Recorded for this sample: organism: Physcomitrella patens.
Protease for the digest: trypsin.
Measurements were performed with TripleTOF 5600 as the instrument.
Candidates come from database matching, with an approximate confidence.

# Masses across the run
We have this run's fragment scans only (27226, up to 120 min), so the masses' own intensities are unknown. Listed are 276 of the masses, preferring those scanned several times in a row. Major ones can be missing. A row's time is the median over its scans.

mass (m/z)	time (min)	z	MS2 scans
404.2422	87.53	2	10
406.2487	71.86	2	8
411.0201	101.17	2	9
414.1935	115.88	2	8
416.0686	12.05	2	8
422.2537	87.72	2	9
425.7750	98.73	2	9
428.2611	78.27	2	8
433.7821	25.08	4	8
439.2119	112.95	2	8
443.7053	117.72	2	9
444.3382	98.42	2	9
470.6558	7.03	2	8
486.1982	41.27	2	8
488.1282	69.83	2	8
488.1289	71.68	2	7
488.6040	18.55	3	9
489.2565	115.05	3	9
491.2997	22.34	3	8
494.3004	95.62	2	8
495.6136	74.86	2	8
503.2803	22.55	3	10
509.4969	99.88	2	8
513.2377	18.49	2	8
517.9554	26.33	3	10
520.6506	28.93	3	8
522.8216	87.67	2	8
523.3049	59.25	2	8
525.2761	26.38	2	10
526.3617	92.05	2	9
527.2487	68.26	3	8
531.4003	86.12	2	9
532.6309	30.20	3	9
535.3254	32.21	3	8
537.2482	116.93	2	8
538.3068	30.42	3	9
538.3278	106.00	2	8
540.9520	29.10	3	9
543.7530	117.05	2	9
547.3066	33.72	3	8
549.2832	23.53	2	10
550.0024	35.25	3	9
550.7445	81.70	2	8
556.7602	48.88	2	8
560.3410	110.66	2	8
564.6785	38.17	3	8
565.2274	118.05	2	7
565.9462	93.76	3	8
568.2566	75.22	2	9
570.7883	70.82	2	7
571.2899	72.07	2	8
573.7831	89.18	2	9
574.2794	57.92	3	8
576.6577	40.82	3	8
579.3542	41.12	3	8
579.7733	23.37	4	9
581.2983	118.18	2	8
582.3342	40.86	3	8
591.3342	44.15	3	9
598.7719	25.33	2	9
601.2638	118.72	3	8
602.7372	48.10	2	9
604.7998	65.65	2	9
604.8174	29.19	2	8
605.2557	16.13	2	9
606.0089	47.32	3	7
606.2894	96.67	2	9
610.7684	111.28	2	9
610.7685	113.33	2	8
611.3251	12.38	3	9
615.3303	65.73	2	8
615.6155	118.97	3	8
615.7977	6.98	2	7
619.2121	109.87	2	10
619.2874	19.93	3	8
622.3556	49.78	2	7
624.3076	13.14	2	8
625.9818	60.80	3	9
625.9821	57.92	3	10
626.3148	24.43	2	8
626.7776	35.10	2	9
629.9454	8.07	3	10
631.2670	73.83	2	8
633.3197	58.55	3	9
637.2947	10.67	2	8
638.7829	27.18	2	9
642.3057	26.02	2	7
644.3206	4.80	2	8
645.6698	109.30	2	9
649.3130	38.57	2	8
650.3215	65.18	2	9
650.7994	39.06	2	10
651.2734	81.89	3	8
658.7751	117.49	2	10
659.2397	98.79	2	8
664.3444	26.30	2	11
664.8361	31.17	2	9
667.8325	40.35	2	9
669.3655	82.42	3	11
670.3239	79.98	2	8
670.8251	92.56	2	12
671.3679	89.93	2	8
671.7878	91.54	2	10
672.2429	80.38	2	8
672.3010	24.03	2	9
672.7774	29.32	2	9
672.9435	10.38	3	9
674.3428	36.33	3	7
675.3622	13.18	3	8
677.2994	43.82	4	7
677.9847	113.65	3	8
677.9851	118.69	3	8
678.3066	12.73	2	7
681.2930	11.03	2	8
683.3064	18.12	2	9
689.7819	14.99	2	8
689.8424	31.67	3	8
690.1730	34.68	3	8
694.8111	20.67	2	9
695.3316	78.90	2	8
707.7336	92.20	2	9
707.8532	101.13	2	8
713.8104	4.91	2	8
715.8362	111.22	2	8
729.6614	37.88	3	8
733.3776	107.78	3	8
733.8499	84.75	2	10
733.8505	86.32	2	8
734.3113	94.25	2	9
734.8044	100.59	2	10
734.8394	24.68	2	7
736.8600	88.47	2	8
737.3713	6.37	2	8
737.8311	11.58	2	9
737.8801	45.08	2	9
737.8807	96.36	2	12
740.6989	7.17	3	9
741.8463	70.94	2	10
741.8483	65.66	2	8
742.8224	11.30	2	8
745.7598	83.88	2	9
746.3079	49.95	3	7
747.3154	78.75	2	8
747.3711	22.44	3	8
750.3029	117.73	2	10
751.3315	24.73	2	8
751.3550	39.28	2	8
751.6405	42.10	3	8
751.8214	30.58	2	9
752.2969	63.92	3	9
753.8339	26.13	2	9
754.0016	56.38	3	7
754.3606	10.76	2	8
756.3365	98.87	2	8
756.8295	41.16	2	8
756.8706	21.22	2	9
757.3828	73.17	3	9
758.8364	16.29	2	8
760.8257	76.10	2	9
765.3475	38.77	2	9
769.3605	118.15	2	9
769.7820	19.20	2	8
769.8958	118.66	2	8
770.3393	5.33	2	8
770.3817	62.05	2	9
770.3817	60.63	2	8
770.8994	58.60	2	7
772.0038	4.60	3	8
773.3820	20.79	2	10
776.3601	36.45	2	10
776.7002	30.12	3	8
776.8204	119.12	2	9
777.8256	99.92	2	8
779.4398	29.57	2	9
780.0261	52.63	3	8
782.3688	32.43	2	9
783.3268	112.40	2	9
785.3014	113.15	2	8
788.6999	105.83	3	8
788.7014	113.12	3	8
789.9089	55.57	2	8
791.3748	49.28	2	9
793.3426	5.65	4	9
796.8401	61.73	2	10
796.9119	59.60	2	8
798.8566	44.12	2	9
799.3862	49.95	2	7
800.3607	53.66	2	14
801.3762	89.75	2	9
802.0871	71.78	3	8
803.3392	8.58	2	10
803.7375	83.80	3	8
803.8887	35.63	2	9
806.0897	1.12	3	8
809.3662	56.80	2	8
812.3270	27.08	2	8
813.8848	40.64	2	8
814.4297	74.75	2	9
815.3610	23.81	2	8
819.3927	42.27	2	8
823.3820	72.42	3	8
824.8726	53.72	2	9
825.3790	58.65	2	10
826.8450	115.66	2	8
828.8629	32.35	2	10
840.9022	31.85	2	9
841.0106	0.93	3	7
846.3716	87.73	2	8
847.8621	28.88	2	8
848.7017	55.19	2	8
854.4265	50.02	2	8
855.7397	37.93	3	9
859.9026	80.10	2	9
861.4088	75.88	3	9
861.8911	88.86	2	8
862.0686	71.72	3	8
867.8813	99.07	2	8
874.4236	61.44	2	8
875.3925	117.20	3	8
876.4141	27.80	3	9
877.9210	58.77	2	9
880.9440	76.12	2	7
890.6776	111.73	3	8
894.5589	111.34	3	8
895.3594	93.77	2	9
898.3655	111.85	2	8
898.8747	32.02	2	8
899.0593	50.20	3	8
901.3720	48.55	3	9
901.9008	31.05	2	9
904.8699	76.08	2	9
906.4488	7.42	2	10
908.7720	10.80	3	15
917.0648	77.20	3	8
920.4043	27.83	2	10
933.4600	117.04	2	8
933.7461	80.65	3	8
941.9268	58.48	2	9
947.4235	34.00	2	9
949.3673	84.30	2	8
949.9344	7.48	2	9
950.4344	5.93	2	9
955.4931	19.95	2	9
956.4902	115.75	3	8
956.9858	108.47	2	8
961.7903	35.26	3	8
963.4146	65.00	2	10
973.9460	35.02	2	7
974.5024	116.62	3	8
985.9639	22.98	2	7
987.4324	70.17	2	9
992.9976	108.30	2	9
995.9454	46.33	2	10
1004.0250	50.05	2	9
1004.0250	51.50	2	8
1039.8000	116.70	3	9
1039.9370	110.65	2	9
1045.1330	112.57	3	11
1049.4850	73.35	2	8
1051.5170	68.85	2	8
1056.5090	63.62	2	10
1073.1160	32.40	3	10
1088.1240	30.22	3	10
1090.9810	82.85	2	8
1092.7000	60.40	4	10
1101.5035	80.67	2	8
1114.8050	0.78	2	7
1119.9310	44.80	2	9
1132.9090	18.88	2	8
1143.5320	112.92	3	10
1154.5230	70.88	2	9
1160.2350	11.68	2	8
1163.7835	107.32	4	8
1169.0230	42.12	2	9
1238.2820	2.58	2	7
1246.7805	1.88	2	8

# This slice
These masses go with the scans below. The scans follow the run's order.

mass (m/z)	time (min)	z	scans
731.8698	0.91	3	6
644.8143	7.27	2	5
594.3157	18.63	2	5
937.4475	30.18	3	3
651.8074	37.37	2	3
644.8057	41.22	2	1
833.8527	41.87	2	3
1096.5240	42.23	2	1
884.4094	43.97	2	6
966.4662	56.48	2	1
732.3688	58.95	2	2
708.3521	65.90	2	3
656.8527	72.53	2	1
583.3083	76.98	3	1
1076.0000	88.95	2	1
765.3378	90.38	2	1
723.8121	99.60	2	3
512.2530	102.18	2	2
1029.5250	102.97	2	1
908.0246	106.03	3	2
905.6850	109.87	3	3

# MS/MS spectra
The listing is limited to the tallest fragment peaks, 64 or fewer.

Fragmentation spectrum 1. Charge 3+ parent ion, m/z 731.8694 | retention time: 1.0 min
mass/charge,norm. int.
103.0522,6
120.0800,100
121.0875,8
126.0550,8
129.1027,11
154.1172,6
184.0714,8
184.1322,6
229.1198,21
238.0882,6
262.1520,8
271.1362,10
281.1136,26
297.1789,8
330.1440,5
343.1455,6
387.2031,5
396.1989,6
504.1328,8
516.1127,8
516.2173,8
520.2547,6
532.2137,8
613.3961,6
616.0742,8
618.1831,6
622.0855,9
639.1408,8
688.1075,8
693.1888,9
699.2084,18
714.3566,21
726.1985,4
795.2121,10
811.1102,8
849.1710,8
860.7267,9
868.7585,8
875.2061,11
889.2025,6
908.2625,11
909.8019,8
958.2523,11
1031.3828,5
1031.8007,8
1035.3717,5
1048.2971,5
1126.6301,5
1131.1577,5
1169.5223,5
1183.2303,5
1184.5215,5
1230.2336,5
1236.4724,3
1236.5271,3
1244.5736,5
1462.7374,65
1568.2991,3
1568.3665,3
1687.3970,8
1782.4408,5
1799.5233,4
Matched peaks: none made
Plausible peptides: not identified

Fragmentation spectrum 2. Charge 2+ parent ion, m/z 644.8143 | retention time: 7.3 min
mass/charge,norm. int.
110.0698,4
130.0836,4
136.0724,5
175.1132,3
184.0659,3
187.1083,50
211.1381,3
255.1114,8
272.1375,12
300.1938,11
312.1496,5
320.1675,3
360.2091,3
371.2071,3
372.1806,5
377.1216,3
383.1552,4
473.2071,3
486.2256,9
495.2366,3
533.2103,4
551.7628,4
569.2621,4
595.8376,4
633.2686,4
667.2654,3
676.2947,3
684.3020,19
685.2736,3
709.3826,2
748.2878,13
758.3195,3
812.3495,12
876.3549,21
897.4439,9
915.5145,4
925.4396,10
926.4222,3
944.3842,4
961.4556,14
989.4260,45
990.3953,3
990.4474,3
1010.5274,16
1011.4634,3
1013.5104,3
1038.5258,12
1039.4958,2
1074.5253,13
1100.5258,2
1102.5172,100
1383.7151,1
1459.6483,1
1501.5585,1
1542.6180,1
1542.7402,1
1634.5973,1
Matched peaks:
- y2 +PA, 187.1083
- y3 +L, 300.1938
- b2 +DR, 272.1375
- b3 +V, 371.2071
- b4 +D, 486.2256
- b5 +M[+15.9949], 633.2686
- b6 +D, 748.2878
- b7 +Q, 876.3549
- b8 +I, 989.4260
- b9 +L, 1102.5172
- b9++, 551.7628
- b2-NH3, 255.1114
- b8-CH4SO, 925.4396
- b9-CH4SO, 1038.5258
- a9, 1074.5253
Plausible peptides:
- DRVDM[+15.9949]DQILPA (confidence 99%)

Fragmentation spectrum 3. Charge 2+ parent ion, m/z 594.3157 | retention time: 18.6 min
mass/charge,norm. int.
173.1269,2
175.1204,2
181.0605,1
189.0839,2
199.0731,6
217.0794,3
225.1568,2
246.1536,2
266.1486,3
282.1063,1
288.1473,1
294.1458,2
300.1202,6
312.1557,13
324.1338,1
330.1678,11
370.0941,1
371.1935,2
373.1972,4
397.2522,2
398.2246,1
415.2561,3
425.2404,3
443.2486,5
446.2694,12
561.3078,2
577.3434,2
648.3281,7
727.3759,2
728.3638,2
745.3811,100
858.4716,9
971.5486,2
Matched peaks:
- y1 +R, 175.1204
- y2 +A, 246.1536
- y4 +VT, 446.2694
- y5 +D, 561.3078
- y6 +S, 648.3281
- y7 +P, 745.3811
- y7++, 373.1972
- y8 +L, 858.4716
- y9 +L, 971.5486
- b2 +ES, 217.0794
- b3 +L, 330.1678
- b4 +L, 443.2486
- y7-H2O, 727.3759
- y7-NH3, 728.3638
- b2-H2O, 199.0731
- b3-H2O, 312.1557
- b4-H2O, 425.2404
- a2, 189.0839
- a4, 415.2561
- internal-PSD-H2O, 282.1063
- internal-PSD, 300.1202
Plausible peptides:
- ESLLPSDVTAR (confidence 99%)

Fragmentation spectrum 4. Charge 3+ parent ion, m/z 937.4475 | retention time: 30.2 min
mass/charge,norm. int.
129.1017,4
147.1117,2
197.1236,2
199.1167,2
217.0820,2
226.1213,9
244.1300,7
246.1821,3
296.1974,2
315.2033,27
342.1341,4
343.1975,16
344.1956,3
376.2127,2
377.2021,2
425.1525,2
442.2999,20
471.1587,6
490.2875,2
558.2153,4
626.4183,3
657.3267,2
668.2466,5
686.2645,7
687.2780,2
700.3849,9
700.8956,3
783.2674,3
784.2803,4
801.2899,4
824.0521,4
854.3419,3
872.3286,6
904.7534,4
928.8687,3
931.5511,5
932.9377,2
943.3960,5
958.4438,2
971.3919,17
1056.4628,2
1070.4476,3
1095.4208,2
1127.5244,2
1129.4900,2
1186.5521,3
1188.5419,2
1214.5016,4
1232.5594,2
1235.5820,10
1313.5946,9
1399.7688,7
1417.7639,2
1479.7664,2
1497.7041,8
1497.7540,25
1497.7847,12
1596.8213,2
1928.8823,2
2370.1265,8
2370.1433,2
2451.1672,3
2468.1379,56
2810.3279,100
Matched peaks:
- y1 +K, 147.1117
- y2 +V, 246.1821
- y4 +PV, 442.2999
- y6 +AI, 626.4183
- y12++, 657.3267
- y14 +PS, 1497.7540
- y15 +V, 1596.8213
- y23, 2468.1379
- b3 +VSG, 244.1300
- b4 +V, 343.1975
- b12, 1214.5016
- b13 +V, 1313.5946
- y1-H2O, 129.1017
- y14-H3PO4, 1399.7688
- y14-H3PO4++, 700.3849
- y23-H3PO4, 2370.1433
- b3-H2O, 226.1213
- a4, 315.2033
- precursor, 2810.3279
- internal-PVV, 296.1974
- internal-PEDESQ, 686.2645
Plausible peptides:
- VSGVPEDESQDAVPSSQS[+79.9663]PAHAIPVVK (confidence 70%)
- VSGVPEDESQDAVPSS[+79.9663]QSPAHAIPVVK (confidence 15%)
- something unlisted (confidence 15%)
The site of the modification is ambiguous.

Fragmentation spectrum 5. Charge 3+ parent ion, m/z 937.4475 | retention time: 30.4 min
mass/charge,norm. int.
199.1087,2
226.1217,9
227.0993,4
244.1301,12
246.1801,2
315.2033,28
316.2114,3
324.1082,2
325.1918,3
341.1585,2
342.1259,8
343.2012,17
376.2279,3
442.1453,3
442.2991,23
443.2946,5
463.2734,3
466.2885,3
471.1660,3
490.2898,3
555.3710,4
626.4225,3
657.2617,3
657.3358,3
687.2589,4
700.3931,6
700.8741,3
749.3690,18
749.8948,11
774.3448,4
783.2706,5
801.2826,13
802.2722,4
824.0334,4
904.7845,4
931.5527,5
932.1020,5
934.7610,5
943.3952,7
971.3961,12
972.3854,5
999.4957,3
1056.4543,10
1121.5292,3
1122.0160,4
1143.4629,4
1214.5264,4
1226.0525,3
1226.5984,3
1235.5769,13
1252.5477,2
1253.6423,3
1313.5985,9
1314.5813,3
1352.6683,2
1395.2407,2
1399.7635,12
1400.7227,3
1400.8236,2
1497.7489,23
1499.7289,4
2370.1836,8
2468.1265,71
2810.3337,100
Matched peaks:
- y2 +VK, 246.1801
- y4 +PV, 442.2991
- y6 +AI, 626.4225
- y9++ +PAH, 466.2885
- y12++ +SQS[+79.9663], 657.3358
- y14 +PS, 1497.7489
- y14++, 749.3690
- y19++, 999.4957
- y21++ +DE, 1121.5292
- y23 +PE, 2468.1265
- b3 +VSG, 244.1301
- b4 +V, 343.2012
- b11, 1143.4629
- b12 +A, 1214.5264
- b13 +V, 1313.5985
- y14-H3PO4, 1399.7635
- y14-H3PO4++, 700.3931
- y23-H3PO4, 2370.1836
- y23-NH3++, 1226.0525
- b3-H2O, 226.1217
- b4-H2O, 325.1918
- a4, 315.2033
- precursor-H3PO4+++, 904.7845
- precursor, 2810.3337
Plausible peptides:
- VSGVPEDESQDAVPSSQS[+79.9663]PAHAIPVVK (confidence 70%)
- VSGVPEDESQDAVPSS[+79.9663]QSPAHAIPVVK (confidence 20%)
The site of the modification is ambiguous.

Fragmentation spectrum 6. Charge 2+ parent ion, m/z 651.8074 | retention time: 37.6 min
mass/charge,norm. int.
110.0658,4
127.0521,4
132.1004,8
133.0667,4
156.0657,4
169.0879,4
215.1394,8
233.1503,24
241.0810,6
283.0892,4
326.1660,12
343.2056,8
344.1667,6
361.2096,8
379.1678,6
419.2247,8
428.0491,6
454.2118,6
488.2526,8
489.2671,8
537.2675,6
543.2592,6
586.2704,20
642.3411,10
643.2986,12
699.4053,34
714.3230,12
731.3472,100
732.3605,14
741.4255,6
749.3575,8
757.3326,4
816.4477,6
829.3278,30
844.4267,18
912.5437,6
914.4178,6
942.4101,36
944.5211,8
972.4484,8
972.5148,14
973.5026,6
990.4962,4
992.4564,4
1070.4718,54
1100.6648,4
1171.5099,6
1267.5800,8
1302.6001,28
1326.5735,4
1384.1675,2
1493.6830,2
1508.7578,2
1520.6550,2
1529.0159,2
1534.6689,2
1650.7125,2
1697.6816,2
Matched peaks:
- y1 +L, 132.1004
- y2 +T, 233.1503
- y3 +Q, 361.2096
- b7, 829.3278
- b8 +I, 942.4101
- b9 +Q, 1070.4718
- b10 +T, 1171.5099
- y2-H2O, 215.1394
- b7-H3PO4, 731.3472
- b8-H3PO4, 844.4267
- a8, 914.4178
- precursor-NH3++, 643.2986
Plausible peptides:
- RVYS[+79.9663]AGDIQTL (confidence 70%)
- something unlisted (confidence 30%)

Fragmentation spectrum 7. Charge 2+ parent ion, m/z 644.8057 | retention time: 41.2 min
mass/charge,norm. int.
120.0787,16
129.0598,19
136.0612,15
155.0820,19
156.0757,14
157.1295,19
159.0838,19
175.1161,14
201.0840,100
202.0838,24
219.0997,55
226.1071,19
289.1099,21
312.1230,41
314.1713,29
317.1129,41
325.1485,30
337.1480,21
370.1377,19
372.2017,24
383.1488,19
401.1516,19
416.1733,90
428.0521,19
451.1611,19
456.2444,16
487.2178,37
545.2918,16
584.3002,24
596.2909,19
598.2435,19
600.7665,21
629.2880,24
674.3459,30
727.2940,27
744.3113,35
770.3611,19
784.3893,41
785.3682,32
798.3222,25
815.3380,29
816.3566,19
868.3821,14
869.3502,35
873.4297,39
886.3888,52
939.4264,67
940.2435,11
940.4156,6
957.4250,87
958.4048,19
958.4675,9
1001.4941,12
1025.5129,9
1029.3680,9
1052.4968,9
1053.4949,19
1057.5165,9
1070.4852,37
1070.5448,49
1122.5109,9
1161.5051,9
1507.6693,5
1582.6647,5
Matched peaks:
- y2 +EA, 219.0997
- y6, 545.2918
- y7 +E, 674.3459
- y9 +AQ, 873.4297
- b3 +DSN, 317.1129
- b4 +V, 416.1733
- b5 +A, 487.2178
- b7 +QE, 744.3113
- b8 +A, 815.3380
- b9 +A, 886.3888
- b10 +A, 957.4250
- y2-H2O, 201.0840
- y3-H2O, 314.1713
- y5-H2O, 456.2444
- y8-H2O, 784.3893
- y8-NH3, 785.3682
- b6-NH3, 598.2435
- b7-NH3, 727.2940
- b8-NH3, 798.3222
- b9-H2O, 868.3821
- b9-NH3, 869.3502
- b10-H2O, 939.4264
- b10-NH3, 940.4156
- b11-H2O, 1052.4968
- b11-NH3, 1053.4949
- a3, 289.1099
- internal-SN, 202.0838
Plausible peptides:
- DSNVAQEAAALEA (confidence 99%)

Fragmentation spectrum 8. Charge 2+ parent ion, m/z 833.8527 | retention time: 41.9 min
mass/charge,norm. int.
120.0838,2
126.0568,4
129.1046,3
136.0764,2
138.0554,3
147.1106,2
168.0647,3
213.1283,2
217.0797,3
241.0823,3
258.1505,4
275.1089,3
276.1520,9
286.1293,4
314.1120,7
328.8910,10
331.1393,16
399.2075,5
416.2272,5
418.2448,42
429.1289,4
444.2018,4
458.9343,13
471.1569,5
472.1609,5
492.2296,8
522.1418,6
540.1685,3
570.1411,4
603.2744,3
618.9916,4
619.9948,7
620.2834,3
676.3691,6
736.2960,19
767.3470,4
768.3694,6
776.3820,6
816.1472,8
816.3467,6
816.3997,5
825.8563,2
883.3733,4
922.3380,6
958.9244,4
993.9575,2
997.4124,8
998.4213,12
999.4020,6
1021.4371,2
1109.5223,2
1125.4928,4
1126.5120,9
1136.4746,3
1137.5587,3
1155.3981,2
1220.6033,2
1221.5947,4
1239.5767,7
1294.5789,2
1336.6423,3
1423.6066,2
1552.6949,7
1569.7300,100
Matched peaks:
- y1 +K, 147.1106
- y2 +E, 276.1520
- y4 +SE, 492.2296
- y5 +Q, 620.2834
- y6 +F, 767.3470
- y8 +DD, 997.4124
- y9 +K, 1125.4928
- b3-H3PO4, 331.1393
Plausible peptides:
- S[+79.9663]FNLKDDFQSEEK (confidence 90%)

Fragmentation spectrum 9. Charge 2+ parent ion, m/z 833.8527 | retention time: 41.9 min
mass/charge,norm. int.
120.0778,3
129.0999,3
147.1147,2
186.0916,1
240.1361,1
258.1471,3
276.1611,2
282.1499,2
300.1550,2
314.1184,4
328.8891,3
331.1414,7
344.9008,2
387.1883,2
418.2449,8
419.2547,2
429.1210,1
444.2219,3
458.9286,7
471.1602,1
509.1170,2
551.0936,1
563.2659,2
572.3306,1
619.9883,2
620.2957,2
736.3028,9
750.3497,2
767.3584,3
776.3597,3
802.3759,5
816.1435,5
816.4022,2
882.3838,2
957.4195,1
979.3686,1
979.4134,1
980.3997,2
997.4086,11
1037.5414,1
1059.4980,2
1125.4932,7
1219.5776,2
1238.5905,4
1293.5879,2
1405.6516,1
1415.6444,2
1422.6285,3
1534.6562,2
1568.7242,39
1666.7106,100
The same precursor as scan 8 and at about the same time. Shared peaks include scan 8's y1, y5, y6, y8 and y9.
Matched peaks:
- y1 +K, 147.1147
- y5, 620.2957
- y6 +F, 767.3584
- y7 +D, 882.3838
- y8 +D, 997.4086
- y9 +K, 1125.4932
- y9++, 563.2659
- y10 +L, 1238.5905
- y12++ +FN, 750.3497
- b3 +S[+79.9663]FN, 429.1210
- y2-H2O, 258.1471
- y3-H2O, 387.1883
- y8-H2O, 979.4134
- y8-NH3, 980.3997
- b3-H3PO4, 331.1414
- b4-H3PO4, 444.2219
- b7-H3PO4, 802.3759
- b11-H3PO4, 1293.5879
- b12-H3PO4, 1422.6285
- precursor, 1666.7106
Plausible peptides:
- S[+79.9663]FNLKDDFQSEEK (confidence 99%)

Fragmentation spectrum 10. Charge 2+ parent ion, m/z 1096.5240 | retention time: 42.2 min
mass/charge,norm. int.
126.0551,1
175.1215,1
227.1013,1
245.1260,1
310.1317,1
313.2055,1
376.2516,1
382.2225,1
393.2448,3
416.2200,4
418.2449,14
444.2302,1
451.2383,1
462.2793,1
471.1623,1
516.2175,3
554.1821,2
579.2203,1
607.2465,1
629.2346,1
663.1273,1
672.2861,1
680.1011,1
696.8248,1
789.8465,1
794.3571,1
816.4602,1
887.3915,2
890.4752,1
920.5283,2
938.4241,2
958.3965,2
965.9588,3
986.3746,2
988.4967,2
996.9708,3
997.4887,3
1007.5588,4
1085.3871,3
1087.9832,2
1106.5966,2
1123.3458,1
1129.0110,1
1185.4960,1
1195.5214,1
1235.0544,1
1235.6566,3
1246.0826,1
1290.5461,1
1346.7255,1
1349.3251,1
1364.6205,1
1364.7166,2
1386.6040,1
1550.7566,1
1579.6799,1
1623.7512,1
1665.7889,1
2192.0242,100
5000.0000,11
Matched peaks:
- y3 +FVK, 393.2448
- y8, 920.5283
- y9 +S, 1007.5588
- y11 +EV, 1235.6566
- y12 +E, 1364.7166
- y14 +GE, 1550.7566
- y15 +D, 1665.7889
- y18++ +PET, 996.9708
- b12, 1185.4960
- y7-NH3, 816.4602
- precursor, 2192.0242
Plausible peptides:
- GAAPETDGEEEVSSNNIVFVK (confidence 90%)

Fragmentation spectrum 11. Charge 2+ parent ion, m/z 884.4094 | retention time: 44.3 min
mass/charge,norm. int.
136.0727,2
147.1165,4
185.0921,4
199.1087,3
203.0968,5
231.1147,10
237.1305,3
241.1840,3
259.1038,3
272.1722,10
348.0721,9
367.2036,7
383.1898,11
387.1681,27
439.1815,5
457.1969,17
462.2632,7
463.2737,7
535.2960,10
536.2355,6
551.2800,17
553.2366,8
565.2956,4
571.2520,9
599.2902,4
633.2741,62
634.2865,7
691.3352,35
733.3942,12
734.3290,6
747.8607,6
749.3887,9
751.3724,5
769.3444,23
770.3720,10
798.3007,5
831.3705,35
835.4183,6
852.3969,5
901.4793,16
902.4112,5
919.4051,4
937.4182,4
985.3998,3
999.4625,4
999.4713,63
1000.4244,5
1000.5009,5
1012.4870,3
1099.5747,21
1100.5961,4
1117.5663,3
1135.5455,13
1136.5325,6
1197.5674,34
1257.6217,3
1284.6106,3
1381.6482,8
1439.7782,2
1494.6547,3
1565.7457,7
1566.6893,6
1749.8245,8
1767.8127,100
Matched peaks:
- y2 +PR, 272.1722
- y5 +PPS[+79.9663], 633.2741
- y6 +T, 734.3290
- y7 +P, 831.3705
- y8 +A, 902.4112
- y9 +P, 999.4625
- y11 +PT, 1197.5674
- y11++, 599.2902
- y12 +S, 1284.6106
- y13 +P, 1381.6482
- y13++, 691.3352
- b2 +[-17.0265]-QF, 259.1038
- b3 +Q, 387.1681
- b5 +PS, 571.2520
- b7 +PT, 769.3444
- b11, 1135.5455
- y5-H3PO4, 535.2960
- y7-H3PO4, 733.3942
- y9-H3PO4, 901.4793
- y11-H3PO4, 1099.5747
- y12-NH3++, 634.2865
- b5-H2O, 553.2366
- a2, 231.1147
- precursor-H3PO4++, 835.4183
- precursor, 1767.8127
- internal-PS, 185.0921
- internal-PT, 199.1087
- internal-PSPT, 383.1898
- internal-PSPTPA, 551.2800
- internal-PTPAPT, 565.2956
Plausible peptides:
- [-17.0265]-QFQPSPTPAPTPPS[+79.9663]PR (confidence 99%)

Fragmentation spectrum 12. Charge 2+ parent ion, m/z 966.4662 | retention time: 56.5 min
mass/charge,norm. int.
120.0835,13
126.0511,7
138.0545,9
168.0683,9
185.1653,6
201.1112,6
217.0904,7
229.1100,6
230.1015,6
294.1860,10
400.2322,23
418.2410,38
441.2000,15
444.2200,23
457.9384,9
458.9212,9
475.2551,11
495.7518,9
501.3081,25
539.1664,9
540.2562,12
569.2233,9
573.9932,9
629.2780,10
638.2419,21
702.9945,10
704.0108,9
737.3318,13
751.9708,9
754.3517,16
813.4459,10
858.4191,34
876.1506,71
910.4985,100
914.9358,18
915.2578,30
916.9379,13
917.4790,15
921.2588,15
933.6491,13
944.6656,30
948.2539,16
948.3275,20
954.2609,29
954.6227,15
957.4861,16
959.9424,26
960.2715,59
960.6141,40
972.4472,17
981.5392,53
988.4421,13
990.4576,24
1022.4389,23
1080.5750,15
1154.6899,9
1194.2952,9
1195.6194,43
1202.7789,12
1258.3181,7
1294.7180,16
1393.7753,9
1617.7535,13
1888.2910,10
Matched peaks:
- y5, 501.3081
- y9, 813.4459
- y10 +P, 910.4985
- y11 +A, 981.5392
- y13 +DV, 1195.6194
- y14 +V, 1294.7180
- y15 +V, 1393.7753
- b4, 539.1664
- b5 +V, 638.2419
- b9, 1022.4389
- b4-H3PO4, 441.2000
- b5-H3PO4, 540.2562
- b7-H3PO4, 754.3517
- precursor-H3PO4++, 917.4790
Plausible peptides:
- [+42.0106]-S[+79.9663]TVEVVDVAPGPSAPVTGK (confidence 80%)
- [+42.0106]-ST[+79.9663]VEVVDVAPGPSAPVTGK (confidence 10%)
The site of the modification is ambiguous.

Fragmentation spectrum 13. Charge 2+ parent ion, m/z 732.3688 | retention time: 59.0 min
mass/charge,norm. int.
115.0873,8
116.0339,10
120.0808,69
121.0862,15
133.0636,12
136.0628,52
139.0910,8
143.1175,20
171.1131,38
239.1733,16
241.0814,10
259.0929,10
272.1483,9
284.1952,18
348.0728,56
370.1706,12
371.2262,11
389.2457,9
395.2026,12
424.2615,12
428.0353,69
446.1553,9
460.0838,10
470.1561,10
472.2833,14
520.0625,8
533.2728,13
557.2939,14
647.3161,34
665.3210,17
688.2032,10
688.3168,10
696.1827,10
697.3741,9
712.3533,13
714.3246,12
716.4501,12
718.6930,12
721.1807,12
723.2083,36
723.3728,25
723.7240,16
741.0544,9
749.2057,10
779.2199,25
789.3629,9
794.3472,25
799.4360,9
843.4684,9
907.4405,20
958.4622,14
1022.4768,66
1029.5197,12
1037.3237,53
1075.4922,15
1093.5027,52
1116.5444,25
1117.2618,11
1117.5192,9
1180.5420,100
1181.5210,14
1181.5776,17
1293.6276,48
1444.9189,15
Matched peaks:
- y3 +LEK, 389.2457
- y5 +EM[+15.9949], 665.3210
- y6 +E, 794.3472
- y7 +L, 907.4405
- y8 +D, 1022.4768
- y9 +A, 1093.5027
- y10 +S, 1180.5420
- y11 +L, 1293.6276
- y11++, 647.3161
- b2 +AV, 171.1131
- b3 +L, 284.1952
- b4 +S, 371.2262
- b6 +AD, 557.2939
- b10, 1075.4922
- y10-CH4SO, 1116.5444
- b5-H2O, 424.2615
- a2, 143.1175
- precursor-H2O++, 723.3728
Plausible peptides:
- AVLSADLEEM[+15.9949]LEK (confidence 99%)

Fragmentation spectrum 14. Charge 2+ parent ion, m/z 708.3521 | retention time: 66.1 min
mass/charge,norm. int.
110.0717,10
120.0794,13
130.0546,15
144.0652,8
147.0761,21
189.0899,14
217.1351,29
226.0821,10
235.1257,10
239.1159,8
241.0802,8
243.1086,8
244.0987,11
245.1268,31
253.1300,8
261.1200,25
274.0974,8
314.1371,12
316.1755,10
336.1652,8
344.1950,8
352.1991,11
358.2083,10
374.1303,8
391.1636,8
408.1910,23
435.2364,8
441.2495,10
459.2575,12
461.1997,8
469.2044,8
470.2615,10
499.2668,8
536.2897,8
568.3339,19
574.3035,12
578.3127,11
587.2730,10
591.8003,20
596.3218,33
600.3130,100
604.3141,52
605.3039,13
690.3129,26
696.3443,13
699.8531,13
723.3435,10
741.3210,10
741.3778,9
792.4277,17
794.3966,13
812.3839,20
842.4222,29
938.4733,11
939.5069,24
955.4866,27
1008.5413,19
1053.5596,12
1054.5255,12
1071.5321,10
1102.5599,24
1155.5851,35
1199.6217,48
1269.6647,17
Matched peaks:
- y1 +Q, 147.0761
- y2 +N, 261.1200
- y3 +F, 408.1910
- y5 +PV, 604.3141
- y6 +H, 741.3778
- y7 +T, 842.4222
- y8 +L, 955.4866
- y9 +F, 1102.5599
- y10 +P, 1199.6217
- y10++, 600.3130
- b3 +DTP, 314.1371
- b4 +F, 461.1997
- b7 +LTH, 812.3839
- b10 +PVF, 1155.5851
- y2-H2O, 243.1086
- y3-NH3, 391.1636
- y5-NH3, 587.2730
- y8-NH3, 938.4733
- y10-NH3++, 591.8003
- b7-H2O, 794.3966
- a2, 189.0899
- internal-PF-CO, 217.1351
- internal-TH, 239.1159
- internal-PF, 245.1268
- internal-THP, 336.1652
- internal-PVF, 344.1950
- internal-LTH, 352.1991
- internal-THPV, 435.2364
- internal-TPFL, 459.2575
- internal-FLTH, 499.2668
- internal-PFLTH, 596.3218
- immonium H, 110.0717
- immonium F, 120.0794
Plausible peptides:
- DTPFLTHPVFNQ (confidence 99%)

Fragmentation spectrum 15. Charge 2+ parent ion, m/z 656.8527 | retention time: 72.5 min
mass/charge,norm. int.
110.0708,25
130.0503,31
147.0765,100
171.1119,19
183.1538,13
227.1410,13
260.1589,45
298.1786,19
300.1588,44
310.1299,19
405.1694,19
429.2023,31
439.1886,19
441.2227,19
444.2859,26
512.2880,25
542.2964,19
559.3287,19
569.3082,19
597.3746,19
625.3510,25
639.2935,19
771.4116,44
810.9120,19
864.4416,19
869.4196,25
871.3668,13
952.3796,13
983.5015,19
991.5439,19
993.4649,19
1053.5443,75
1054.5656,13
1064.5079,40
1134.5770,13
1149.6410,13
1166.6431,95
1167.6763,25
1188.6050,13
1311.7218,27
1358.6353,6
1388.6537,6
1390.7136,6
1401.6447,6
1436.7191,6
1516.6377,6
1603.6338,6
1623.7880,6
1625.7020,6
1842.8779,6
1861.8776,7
Matched peaks:
- y1 +Q, 147.0765
- y2 +I, 260.1589
- y4 +LA, 444.2859
- y7 +PTE, 771.4116
- b2 +IG, 171.1119
- b3 +E, 300.1588
- b8, 869.4196
- b10 +LA, 1053.5443
- b11 +I, 1166.6431
- y1-NH3, 130.0503
- internal-PTELAI, 625.3510
Plausible peptides:
- IGELEPTELAIQ (confidence 99%)

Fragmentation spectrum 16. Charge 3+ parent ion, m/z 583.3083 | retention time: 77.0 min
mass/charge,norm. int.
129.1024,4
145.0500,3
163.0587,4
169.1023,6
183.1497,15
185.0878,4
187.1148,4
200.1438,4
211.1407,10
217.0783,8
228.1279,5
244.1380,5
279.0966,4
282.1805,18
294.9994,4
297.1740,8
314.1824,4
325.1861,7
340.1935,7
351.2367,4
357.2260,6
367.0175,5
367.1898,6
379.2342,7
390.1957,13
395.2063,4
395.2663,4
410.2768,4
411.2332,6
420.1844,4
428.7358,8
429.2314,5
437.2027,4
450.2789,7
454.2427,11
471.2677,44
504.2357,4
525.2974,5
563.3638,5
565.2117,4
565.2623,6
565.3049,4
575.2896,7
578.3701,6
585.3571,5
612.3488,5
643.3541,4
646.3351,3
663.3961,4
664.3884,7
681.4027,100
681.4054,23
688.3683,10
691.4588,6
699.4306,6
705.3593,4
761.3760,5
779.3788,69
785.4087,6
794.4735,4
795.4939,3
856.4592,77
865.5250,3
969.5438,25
Matched peaks:
- y6, 779.3788
- y6++, 390.1957
- b2 +YD, 279.0966
- b4 +KP, 504.2357
- b5 +A, 575.2896
- b7 +PL, 785.4087
- b8 +A, 856.4592
- b8++, 428.7358
- b9 +I, 969.5438
- y2-H3PO4, 244.1380
- y3-H3PO4, 357.2260
- y4-H3PO4, 471.2677
- y6-H3PO4, 681.4054
- y6-H2O, 761.3760
- y7-H3PO4, 794.4735
- y8-H3PO4, 865.5250
- b10-NH3++, 525.2974
- internal-APL, 282.1805
- internal-PIN, 325.1861
- internal-PAPL, 379.2342
- internal-PLAI, 395.2663
Plausible peptides:
- YDKPAPLAIPINLS[+79.9663]R (confidence 99%)

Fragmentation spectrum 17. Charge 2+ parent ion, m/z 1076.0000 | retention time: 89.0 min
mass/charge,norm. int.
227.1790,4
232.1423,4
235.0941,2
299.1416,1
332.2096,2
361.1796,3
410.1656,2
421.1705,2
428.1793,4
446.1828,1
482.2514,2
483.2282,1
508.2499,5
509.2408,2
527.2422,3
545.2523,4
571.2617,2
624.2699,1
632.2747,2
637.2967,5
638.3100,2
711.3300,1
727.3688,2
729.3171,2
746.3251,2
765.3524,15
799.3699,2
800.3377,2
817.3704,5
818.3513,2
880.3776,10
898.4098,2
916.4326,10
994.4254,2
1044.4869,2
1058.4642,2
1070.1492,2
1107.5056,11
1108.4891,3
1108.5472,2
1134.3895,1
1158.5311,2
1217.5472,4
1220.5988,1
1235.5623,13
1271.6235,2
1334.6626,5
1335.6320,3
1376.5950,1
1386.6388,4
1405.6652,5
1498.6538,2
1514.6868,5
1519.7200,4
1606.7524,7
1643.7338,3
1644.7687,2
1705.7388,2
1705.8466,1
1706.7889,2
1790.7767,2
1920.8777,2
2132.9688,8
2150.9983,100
Matched peaks:
- y2 +GR, 232.1423
- y3 +E, 361.1796
- y4 +F, 508.2499
- y5 +E, 637.2967
- y7 +GA, 765.3524
- y8 +D, 880.3776
- y10 +NL, 1107.5056
- y11 +Q, 1235.5623
- y13 +AV, 1405.6652
- y14 +N, 1519.7200
- y15 +S, 1606.7524
- y16 +V, 1705.8466
- b5, 446.1828
- b6 +V, 545.2523
- b8 +SN, 746.3251
- b9 +A, 817.3704
- b10 +V, 916.4326
- b11 +Q, 1044.4869
- b12 +N, 1158.5311
- b13 +L, 1271.6235
- b14 +D, 1386.6388
- b16 +GA, 1514.6868
- b17 +E, 1643.7338
- y11-H2O, 1217.5472
- b5-H2O, 428.1793
- b6-H2O, 527.2422
- b8-NH3, 729.3171
- b9-H2O, 799.3699
- b9-NH3, 800.3377
- b10-H2O, 898.4098
- precursor, 2150.9983
Plausible peptides:
- SAASEVSNAVQNLDGAEFEGR (confidence 99%)

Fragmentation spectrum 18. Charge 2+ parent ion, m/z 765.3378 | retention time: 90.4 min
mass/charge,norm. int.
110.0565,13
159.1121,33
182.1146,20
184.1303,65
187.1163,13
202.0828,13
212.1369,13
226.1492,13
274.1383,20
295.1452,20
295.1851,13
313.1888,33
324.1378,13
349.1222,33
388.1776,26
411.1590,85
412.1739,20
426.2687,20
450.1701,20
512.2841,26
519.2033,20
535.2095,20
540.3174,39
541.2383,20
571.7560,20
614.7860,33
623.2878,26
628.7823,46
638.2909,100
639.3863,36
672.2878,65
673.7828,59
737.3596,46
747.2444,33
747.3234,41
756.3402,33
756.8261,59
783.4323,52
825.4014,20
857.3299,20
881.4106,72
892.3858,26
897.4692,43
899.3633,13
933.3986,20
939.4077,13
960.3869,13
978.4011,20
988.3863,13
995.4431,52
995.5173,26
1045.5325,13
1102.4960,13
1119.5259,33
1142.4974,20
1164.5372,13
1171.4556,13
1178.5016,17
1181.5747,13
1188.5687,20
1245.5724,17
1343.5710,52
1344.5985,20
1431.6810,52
Matched peaks:
- y3 +S[+79.9663]PK, 411.1590
- y5 +NI, 638.2909
- y6 +V, 737.3596
- y8 +GS, 881.4106
- y9 +N, 995.4431
- y10 +M[+15.9949], 1142.4974
- y10++, 571.7560
- y11++ +N, 628.7823
- y12 +S, 1343.5710
- y12++, 672.2878
- b3 +SVS, 274.1383
- b4 +N, 388.1776
- b5 +M[+15.9949], 535.2095
- b9, 892.3858
- b11 +NI, 1119.5259
- y3-H3PO4, 313.1888
- y4-H3PO4, 426.2687
- y5-H3PO4, 540.3174
- y6-H3PO4, 639.3863
- y8-H3PO4, 783.4323
- y9-H3PO4, 897.4692
- y12-H3PO4, 1245.5724
- y12-H3PO4++, 623.2878
- b11-NH3, 1102.4960
- a2, 159.1121
- precursor-H2O++, 756.3402
- precursor-NH3++, 756.8261
- internal-SN, 202.0828
Plausible peptides:
- SVSNM[+15.9949]NGSVNIS[+79.9663]PK (confidence 98%)

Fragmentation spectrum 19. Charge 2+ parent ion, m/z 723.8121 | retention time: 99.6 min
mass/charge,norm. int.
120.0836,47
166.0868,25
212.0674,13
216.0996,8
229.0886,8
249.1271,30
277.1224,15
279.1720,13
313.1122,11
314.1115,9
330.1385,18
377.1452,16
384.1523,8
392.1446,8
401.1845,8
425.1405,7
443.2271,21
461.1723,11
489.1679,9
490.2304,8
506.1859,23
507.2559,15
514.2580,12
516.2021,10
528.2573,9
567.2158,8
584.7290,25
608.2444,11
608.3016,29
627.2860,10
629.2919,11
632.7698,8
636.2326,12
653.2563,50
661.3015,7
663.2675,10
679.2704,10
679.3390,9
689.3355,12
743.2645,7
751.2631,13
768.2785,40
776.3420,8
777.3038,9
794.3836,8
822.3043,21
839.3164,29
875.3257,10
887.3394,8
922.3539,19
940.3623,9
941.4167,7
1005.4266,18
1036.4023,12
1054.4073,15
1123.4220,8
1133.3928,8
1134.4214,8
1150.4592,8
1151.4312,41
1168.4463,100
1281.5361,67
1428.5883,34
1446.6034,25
Matched peaks:
- y1 +F, 166.0868
- y2 +L, 279.1720
- y4 +NN, 507.2559
- y5 +T, 608.3016
- y6 +A, 679.3390
- b2 +FE, 277.1224
- b3 +D, 392.1446
- b4 +N, 506.1859
- b5 +F, 653.2563
- b6 +D, 768.2785
- b7 +A, 839.3164
- b8 +T, 940.3623
- b9 +N, 1054.4073
- b10 +N, 1168.4463
- b11 +L, 1281.5361
- y4-NH3, 490.2304
- b4-NH3, 489.1679
- b5-NH3, 636.2326
- b6-NH3, 751.2631
- b7-NH3, 822.3043
- b8-H2O, 922.3539
- b9-H2O, 1036.4023
- b10-H2O, 1150.4592
- b10-NH3, 1151.4312
- a2, 249.1271
- internal-TN, 216.0996
- internal-TNN, 330.1385
- internal-DNF, 377.1452
- internal-TNNL, 443.2271
- immonium F, 120.0836
Plausible peptides:
- FEDNFDATNNLF (confidence 99%)

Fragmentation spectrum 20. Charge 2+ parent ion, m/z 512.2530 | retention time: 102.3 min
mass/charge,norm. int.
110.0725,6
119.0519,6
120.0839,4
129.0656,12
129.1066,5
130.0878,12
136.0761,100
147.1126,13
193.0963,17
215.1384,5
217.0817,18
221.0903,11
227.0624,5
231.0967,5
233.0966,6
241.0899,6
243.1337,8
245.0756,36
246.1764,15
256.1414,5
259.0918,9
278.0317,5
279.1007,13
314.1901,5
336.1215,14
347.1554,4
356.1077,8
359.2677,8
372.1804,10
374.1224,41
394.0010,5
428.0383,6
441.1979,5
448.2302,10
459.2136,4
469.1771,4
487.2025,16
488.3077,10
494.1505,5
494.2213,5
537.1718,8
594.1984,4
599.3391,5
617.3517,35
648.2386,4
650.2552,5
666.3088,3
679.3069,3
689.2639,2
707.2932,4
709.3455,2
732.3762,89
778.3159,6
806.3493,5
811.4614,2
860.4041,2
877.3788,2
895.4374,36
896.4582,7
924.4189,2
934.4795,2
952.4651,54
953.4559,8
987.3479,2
Matched peaks:
- y1 +K, 147.1126
- y2 +V, 246.1764
- y3 +L, 359.2677
- y4 +E, 488.3077
- y5 +E, 617.3517
- y6 +D, 732.3762
- y7 +Y, 895.4374
- y7++, 448.2302
- y8 +G, 952.4651
- b2 +AG, 129.0656
- b7, 778.3159
- b8 +V, 877.3788
- y1-NH3, 130.0878
- y5-H2O, 599.3391
- internal-GY-CO, 193.0963
- internal-EL-CO, 215.1384
- internal-DE-CO, 217.0817
- internal-GY, 221.0903
- internal-EE-CO, 231.0967
- internal-EL, 243.1337
- internal-DE, 245.0756
- internal-EE, 259.0918
- internal-GYD, 336.1215
- internal-DEEL, 487.2025
- immonium Y, 136.0761
Plausible peptides:
- AGYDEELVK (confidence 99%)

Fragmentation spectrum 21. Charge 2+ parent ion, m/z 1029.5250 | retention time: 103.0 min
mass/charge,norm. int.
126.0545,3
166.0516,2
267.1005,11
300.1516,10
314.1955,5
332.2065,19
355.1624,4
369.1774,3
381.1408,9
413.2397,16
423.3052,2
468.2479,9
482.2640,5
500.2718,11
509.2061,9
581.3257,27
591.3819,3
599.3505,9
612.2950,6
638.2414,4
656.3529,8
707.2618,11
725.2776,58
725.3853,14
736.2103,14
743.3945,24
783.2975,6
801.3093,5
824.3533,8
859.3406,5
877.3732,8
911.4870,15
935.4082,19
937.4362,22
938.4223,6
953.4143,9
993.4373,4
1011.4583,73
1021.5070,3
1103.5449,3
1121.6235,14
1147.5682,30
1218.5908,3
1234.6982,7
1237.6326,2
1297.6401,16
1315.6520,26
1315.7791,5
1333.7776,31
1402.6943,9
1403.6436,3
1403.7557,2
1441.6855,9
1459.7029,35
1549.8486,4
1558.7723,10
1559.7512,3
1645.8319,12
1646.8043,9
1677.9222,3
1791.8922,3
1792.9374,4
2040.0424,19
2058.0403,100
Matched peaks:
- y1 +M[+15.9949], 166.0516
- y2 +T, 267.1005
- y3 +N, 381.1408
- y5 +GA, 509.2061
- y6 +E, 638.2414
- y7 +S, 725.2776
- y8 +V, 824.3533
- y9 +L, 937.4362
- y11 +PI, 1147.5682
- y12 +A, 1218.5908
- y13 +P, 1315.6520
- y14 +S, 1402.6943
- y15 +G, 1459.7029
- y16 +V, 1558.7723
- y17 +S, 1645.8319
- b3 +DAI, 300.1516
- b4 +L, 413.2397
- b5 +S, 500.2718
- b6 +V, 599.3505
- b7 +G, 656.3529
- b8 +S, 743.3945
- b10 +PA, 911.4870
- b12 +PI, 1121.6235
- b13 +L, 1234.6982
- b14 +V, 1333.7776
- b16 +SE, 1549.8486
- b18 +GA, 1677.9222
- y7-H2O, 707.2618
- y13-H2O, 1297.6401
- y15-H2O, 1441.6855
- b5-H2O, 482.2640
- b6-H2O, 581.3257
- b8-H2O, 725.3853
- b14-H2O, 1315.7791
- precursor, 2058.0403
Plausible peptides:
- DAILSVGSPAPILVSEGANTM[+15.9949] (confidence 99%)

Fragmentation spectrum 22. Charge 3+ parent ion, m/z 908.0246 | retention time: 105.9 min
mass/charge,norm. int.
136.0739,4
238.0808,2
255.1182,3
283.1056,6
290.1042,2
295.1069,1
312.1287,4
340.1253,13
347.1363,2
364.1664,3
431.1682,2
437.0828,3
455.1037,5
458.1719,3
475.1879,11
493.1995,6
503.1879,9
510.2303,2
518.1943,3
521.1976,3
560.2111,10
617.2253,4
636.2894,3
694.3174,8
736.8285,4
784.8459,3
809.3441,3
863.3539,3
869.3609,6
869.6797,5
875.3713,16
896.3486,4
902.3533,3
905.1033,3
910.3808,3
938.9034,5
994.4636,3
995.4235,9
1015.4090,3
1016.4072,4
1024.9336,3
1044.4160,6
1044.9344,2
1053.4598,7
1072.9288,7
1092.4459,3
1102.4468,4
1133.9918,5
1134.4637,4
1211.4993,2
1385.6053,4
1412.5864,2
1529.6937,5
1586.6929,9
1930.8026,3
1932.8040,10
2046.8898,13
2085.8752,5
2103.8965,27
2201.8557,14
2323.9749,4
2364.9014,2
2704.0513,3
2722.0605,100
Matched peaks:
- y4, 510.2303
- y6 +PS, 694.3174
- y9 +GSR, 994.4636
- y12++ +GGY, 636.2894
- y14 +GG, 1385.6053
- y15++ +S, 736.8285
- y16 +G, 1529.6937
- y17 +G, 1586.6929
- y18++ +Y, 875.3713
- y22++, 1044.4160
- y23++ +G, 1072.9288
- y24 +G, 2201.8557
- y25 +Y, 2364.9014
- y26++ +G, 1211.4993
- b6, 521.1976
- y4-NH3, 493.1995
- y17-H2O++, 784.8459
- y21-H3PO4, 1932.8040
- y22-H3PO4++, 995.4235
- y23-H3PO4, 2046.8898
- y24-H3PO4, 2103.8965
- y24-H2O++, 1092.4459
- y25-H3PO4++, 1133.9918
- y26-H3PO4, 2323.9749
- b4-H2O, 283.1056
- b5-H2O, 340.1253
- b6-H2O, 503.1879
- b7-H2O, 560.2111
- b8-H2O, 617.2253
- b24-H3PO4, 1930.8026
- precursor-NH3+++, 902.3533
- precursor, 2722.0605
- immonium Y, 136.0739
Plausible peptides:
- EGGGGYGGGGGS[+79.9663]YGGSGGGGYGSRPSYGDR (confidence 98%)

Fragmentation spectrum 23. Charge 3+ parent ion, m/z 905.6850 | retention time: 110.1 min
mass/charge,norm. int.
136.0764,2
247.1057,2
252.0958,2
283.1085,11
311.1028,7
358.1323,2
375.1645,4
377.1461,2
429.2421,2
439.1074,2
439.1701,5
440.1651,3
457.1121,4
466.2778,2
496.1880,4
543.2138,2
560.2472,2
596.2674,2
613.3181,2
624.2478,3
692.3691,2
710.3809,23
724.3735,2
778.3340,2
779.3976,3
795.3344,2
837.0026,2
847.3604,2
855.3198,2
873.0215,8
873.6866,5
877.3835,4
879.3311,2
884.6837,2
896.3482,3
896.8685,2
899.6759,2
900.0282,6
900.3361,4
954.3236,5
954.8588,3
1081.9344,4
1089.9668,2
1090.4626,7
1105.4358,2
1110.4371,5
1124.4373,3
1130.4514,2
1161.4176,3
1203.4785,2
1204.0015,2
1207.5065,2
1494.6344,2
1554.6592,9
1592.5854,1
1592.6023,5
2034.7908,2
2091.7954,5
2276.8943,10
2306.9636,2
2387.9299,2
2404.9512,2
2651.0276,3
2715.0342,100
Matched peaks:
- y5, 429.2421
- y22, 2034.7908
- y23 +G, 2091.7954
- y25++ +AG, 1110.4371
- y26 +G, 2276.8943
- y27 +Q, 2404.9512
- b2 +M[+15.9949]Y, 311.1028
- b3 +Q, 439.1701
- b4 +G, 496.1880
- b6 +AG, 624.2478
- y26-NH3++, 1130.4514
- y27-NH3, 2387.9299
- b2-CH4SO, 247.1057
- b3-CH4SO, 375.1645
- b6-CH4SO, 560.2472
- a2, 283.1085
- precursor-H2O+++, 899.6759
- precursor-NH3+++, 900.0282
- precursor, 2715.0342
- immonium Y, 136.0764
Plausible peptides:
- M[+15.9949]YQGAGGDMDGAM[+15.9949]DDDAPAPSGGSGAGPK (confidence 30%)
- M[+15.9949]YQGAGGDM[+15.9949]DGAMDDDAPAPSGGSGAGPK (confidence 30%)
- something unlisted (confidence 40%)
The site of the modification is ambiguous.

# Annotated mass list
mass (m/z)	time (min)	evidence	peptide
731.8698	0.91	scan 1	unknown
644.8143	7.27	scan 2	DRVDM[+15.9949]DQILPA
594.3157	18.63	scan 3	ESLLPSDVTAR
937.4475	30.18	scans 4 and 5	VSGVPEDESQDAVPSSQS[+79.9663]PAHAIPVVK (site uncertain)
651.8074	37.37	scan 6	RVYS[+79.9663]AGDIQTL (uncertain)
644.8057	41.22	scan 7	DSNVAQEAAALEA
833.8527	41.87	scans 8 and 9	S[+79.9663]FNLKDDFQSEEK
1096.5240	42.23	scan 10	GAAPETDGEEEVSSNNIVFVK
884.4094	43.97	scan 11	[-17.0265]-QFQPSPTPAPTPPS[+79.9663]PR
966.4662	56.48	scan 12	[+42.0106]-S[+79.9663]TVEVVDVAPGPSAPVTGK (site uncertain)
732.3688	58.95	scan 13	AVLSADLEEM[+15.9949]LEK
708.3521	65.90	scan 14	DTPFLTHPVFNQ
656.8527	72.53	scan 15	IGELEPTELAIQ
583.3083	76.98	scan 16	YDKPAPLAIPINLS[+79.9663]R
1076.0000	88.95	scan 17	SAASEVSNAVQNLDGAEFEGR
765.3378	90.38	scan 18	SVSNM[+15.9949]NGSVNIS[+79.9663]PK
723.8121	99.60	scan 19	FEDNFDATNNLF
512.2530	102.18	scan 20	AGYDEELVK
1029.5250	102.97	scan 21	DAILSVGSPAPILVSEGANTM[+15.9949]
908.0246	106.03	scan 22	EGGGGYGGGGGS[+79.9663]YGGSGGGGYGSRPSYGDR
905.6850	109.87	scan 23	M[+15.9949]YQGAGGDMDGAM[+15.9949]DDDAPAPSGGSGAGPK (only a guess)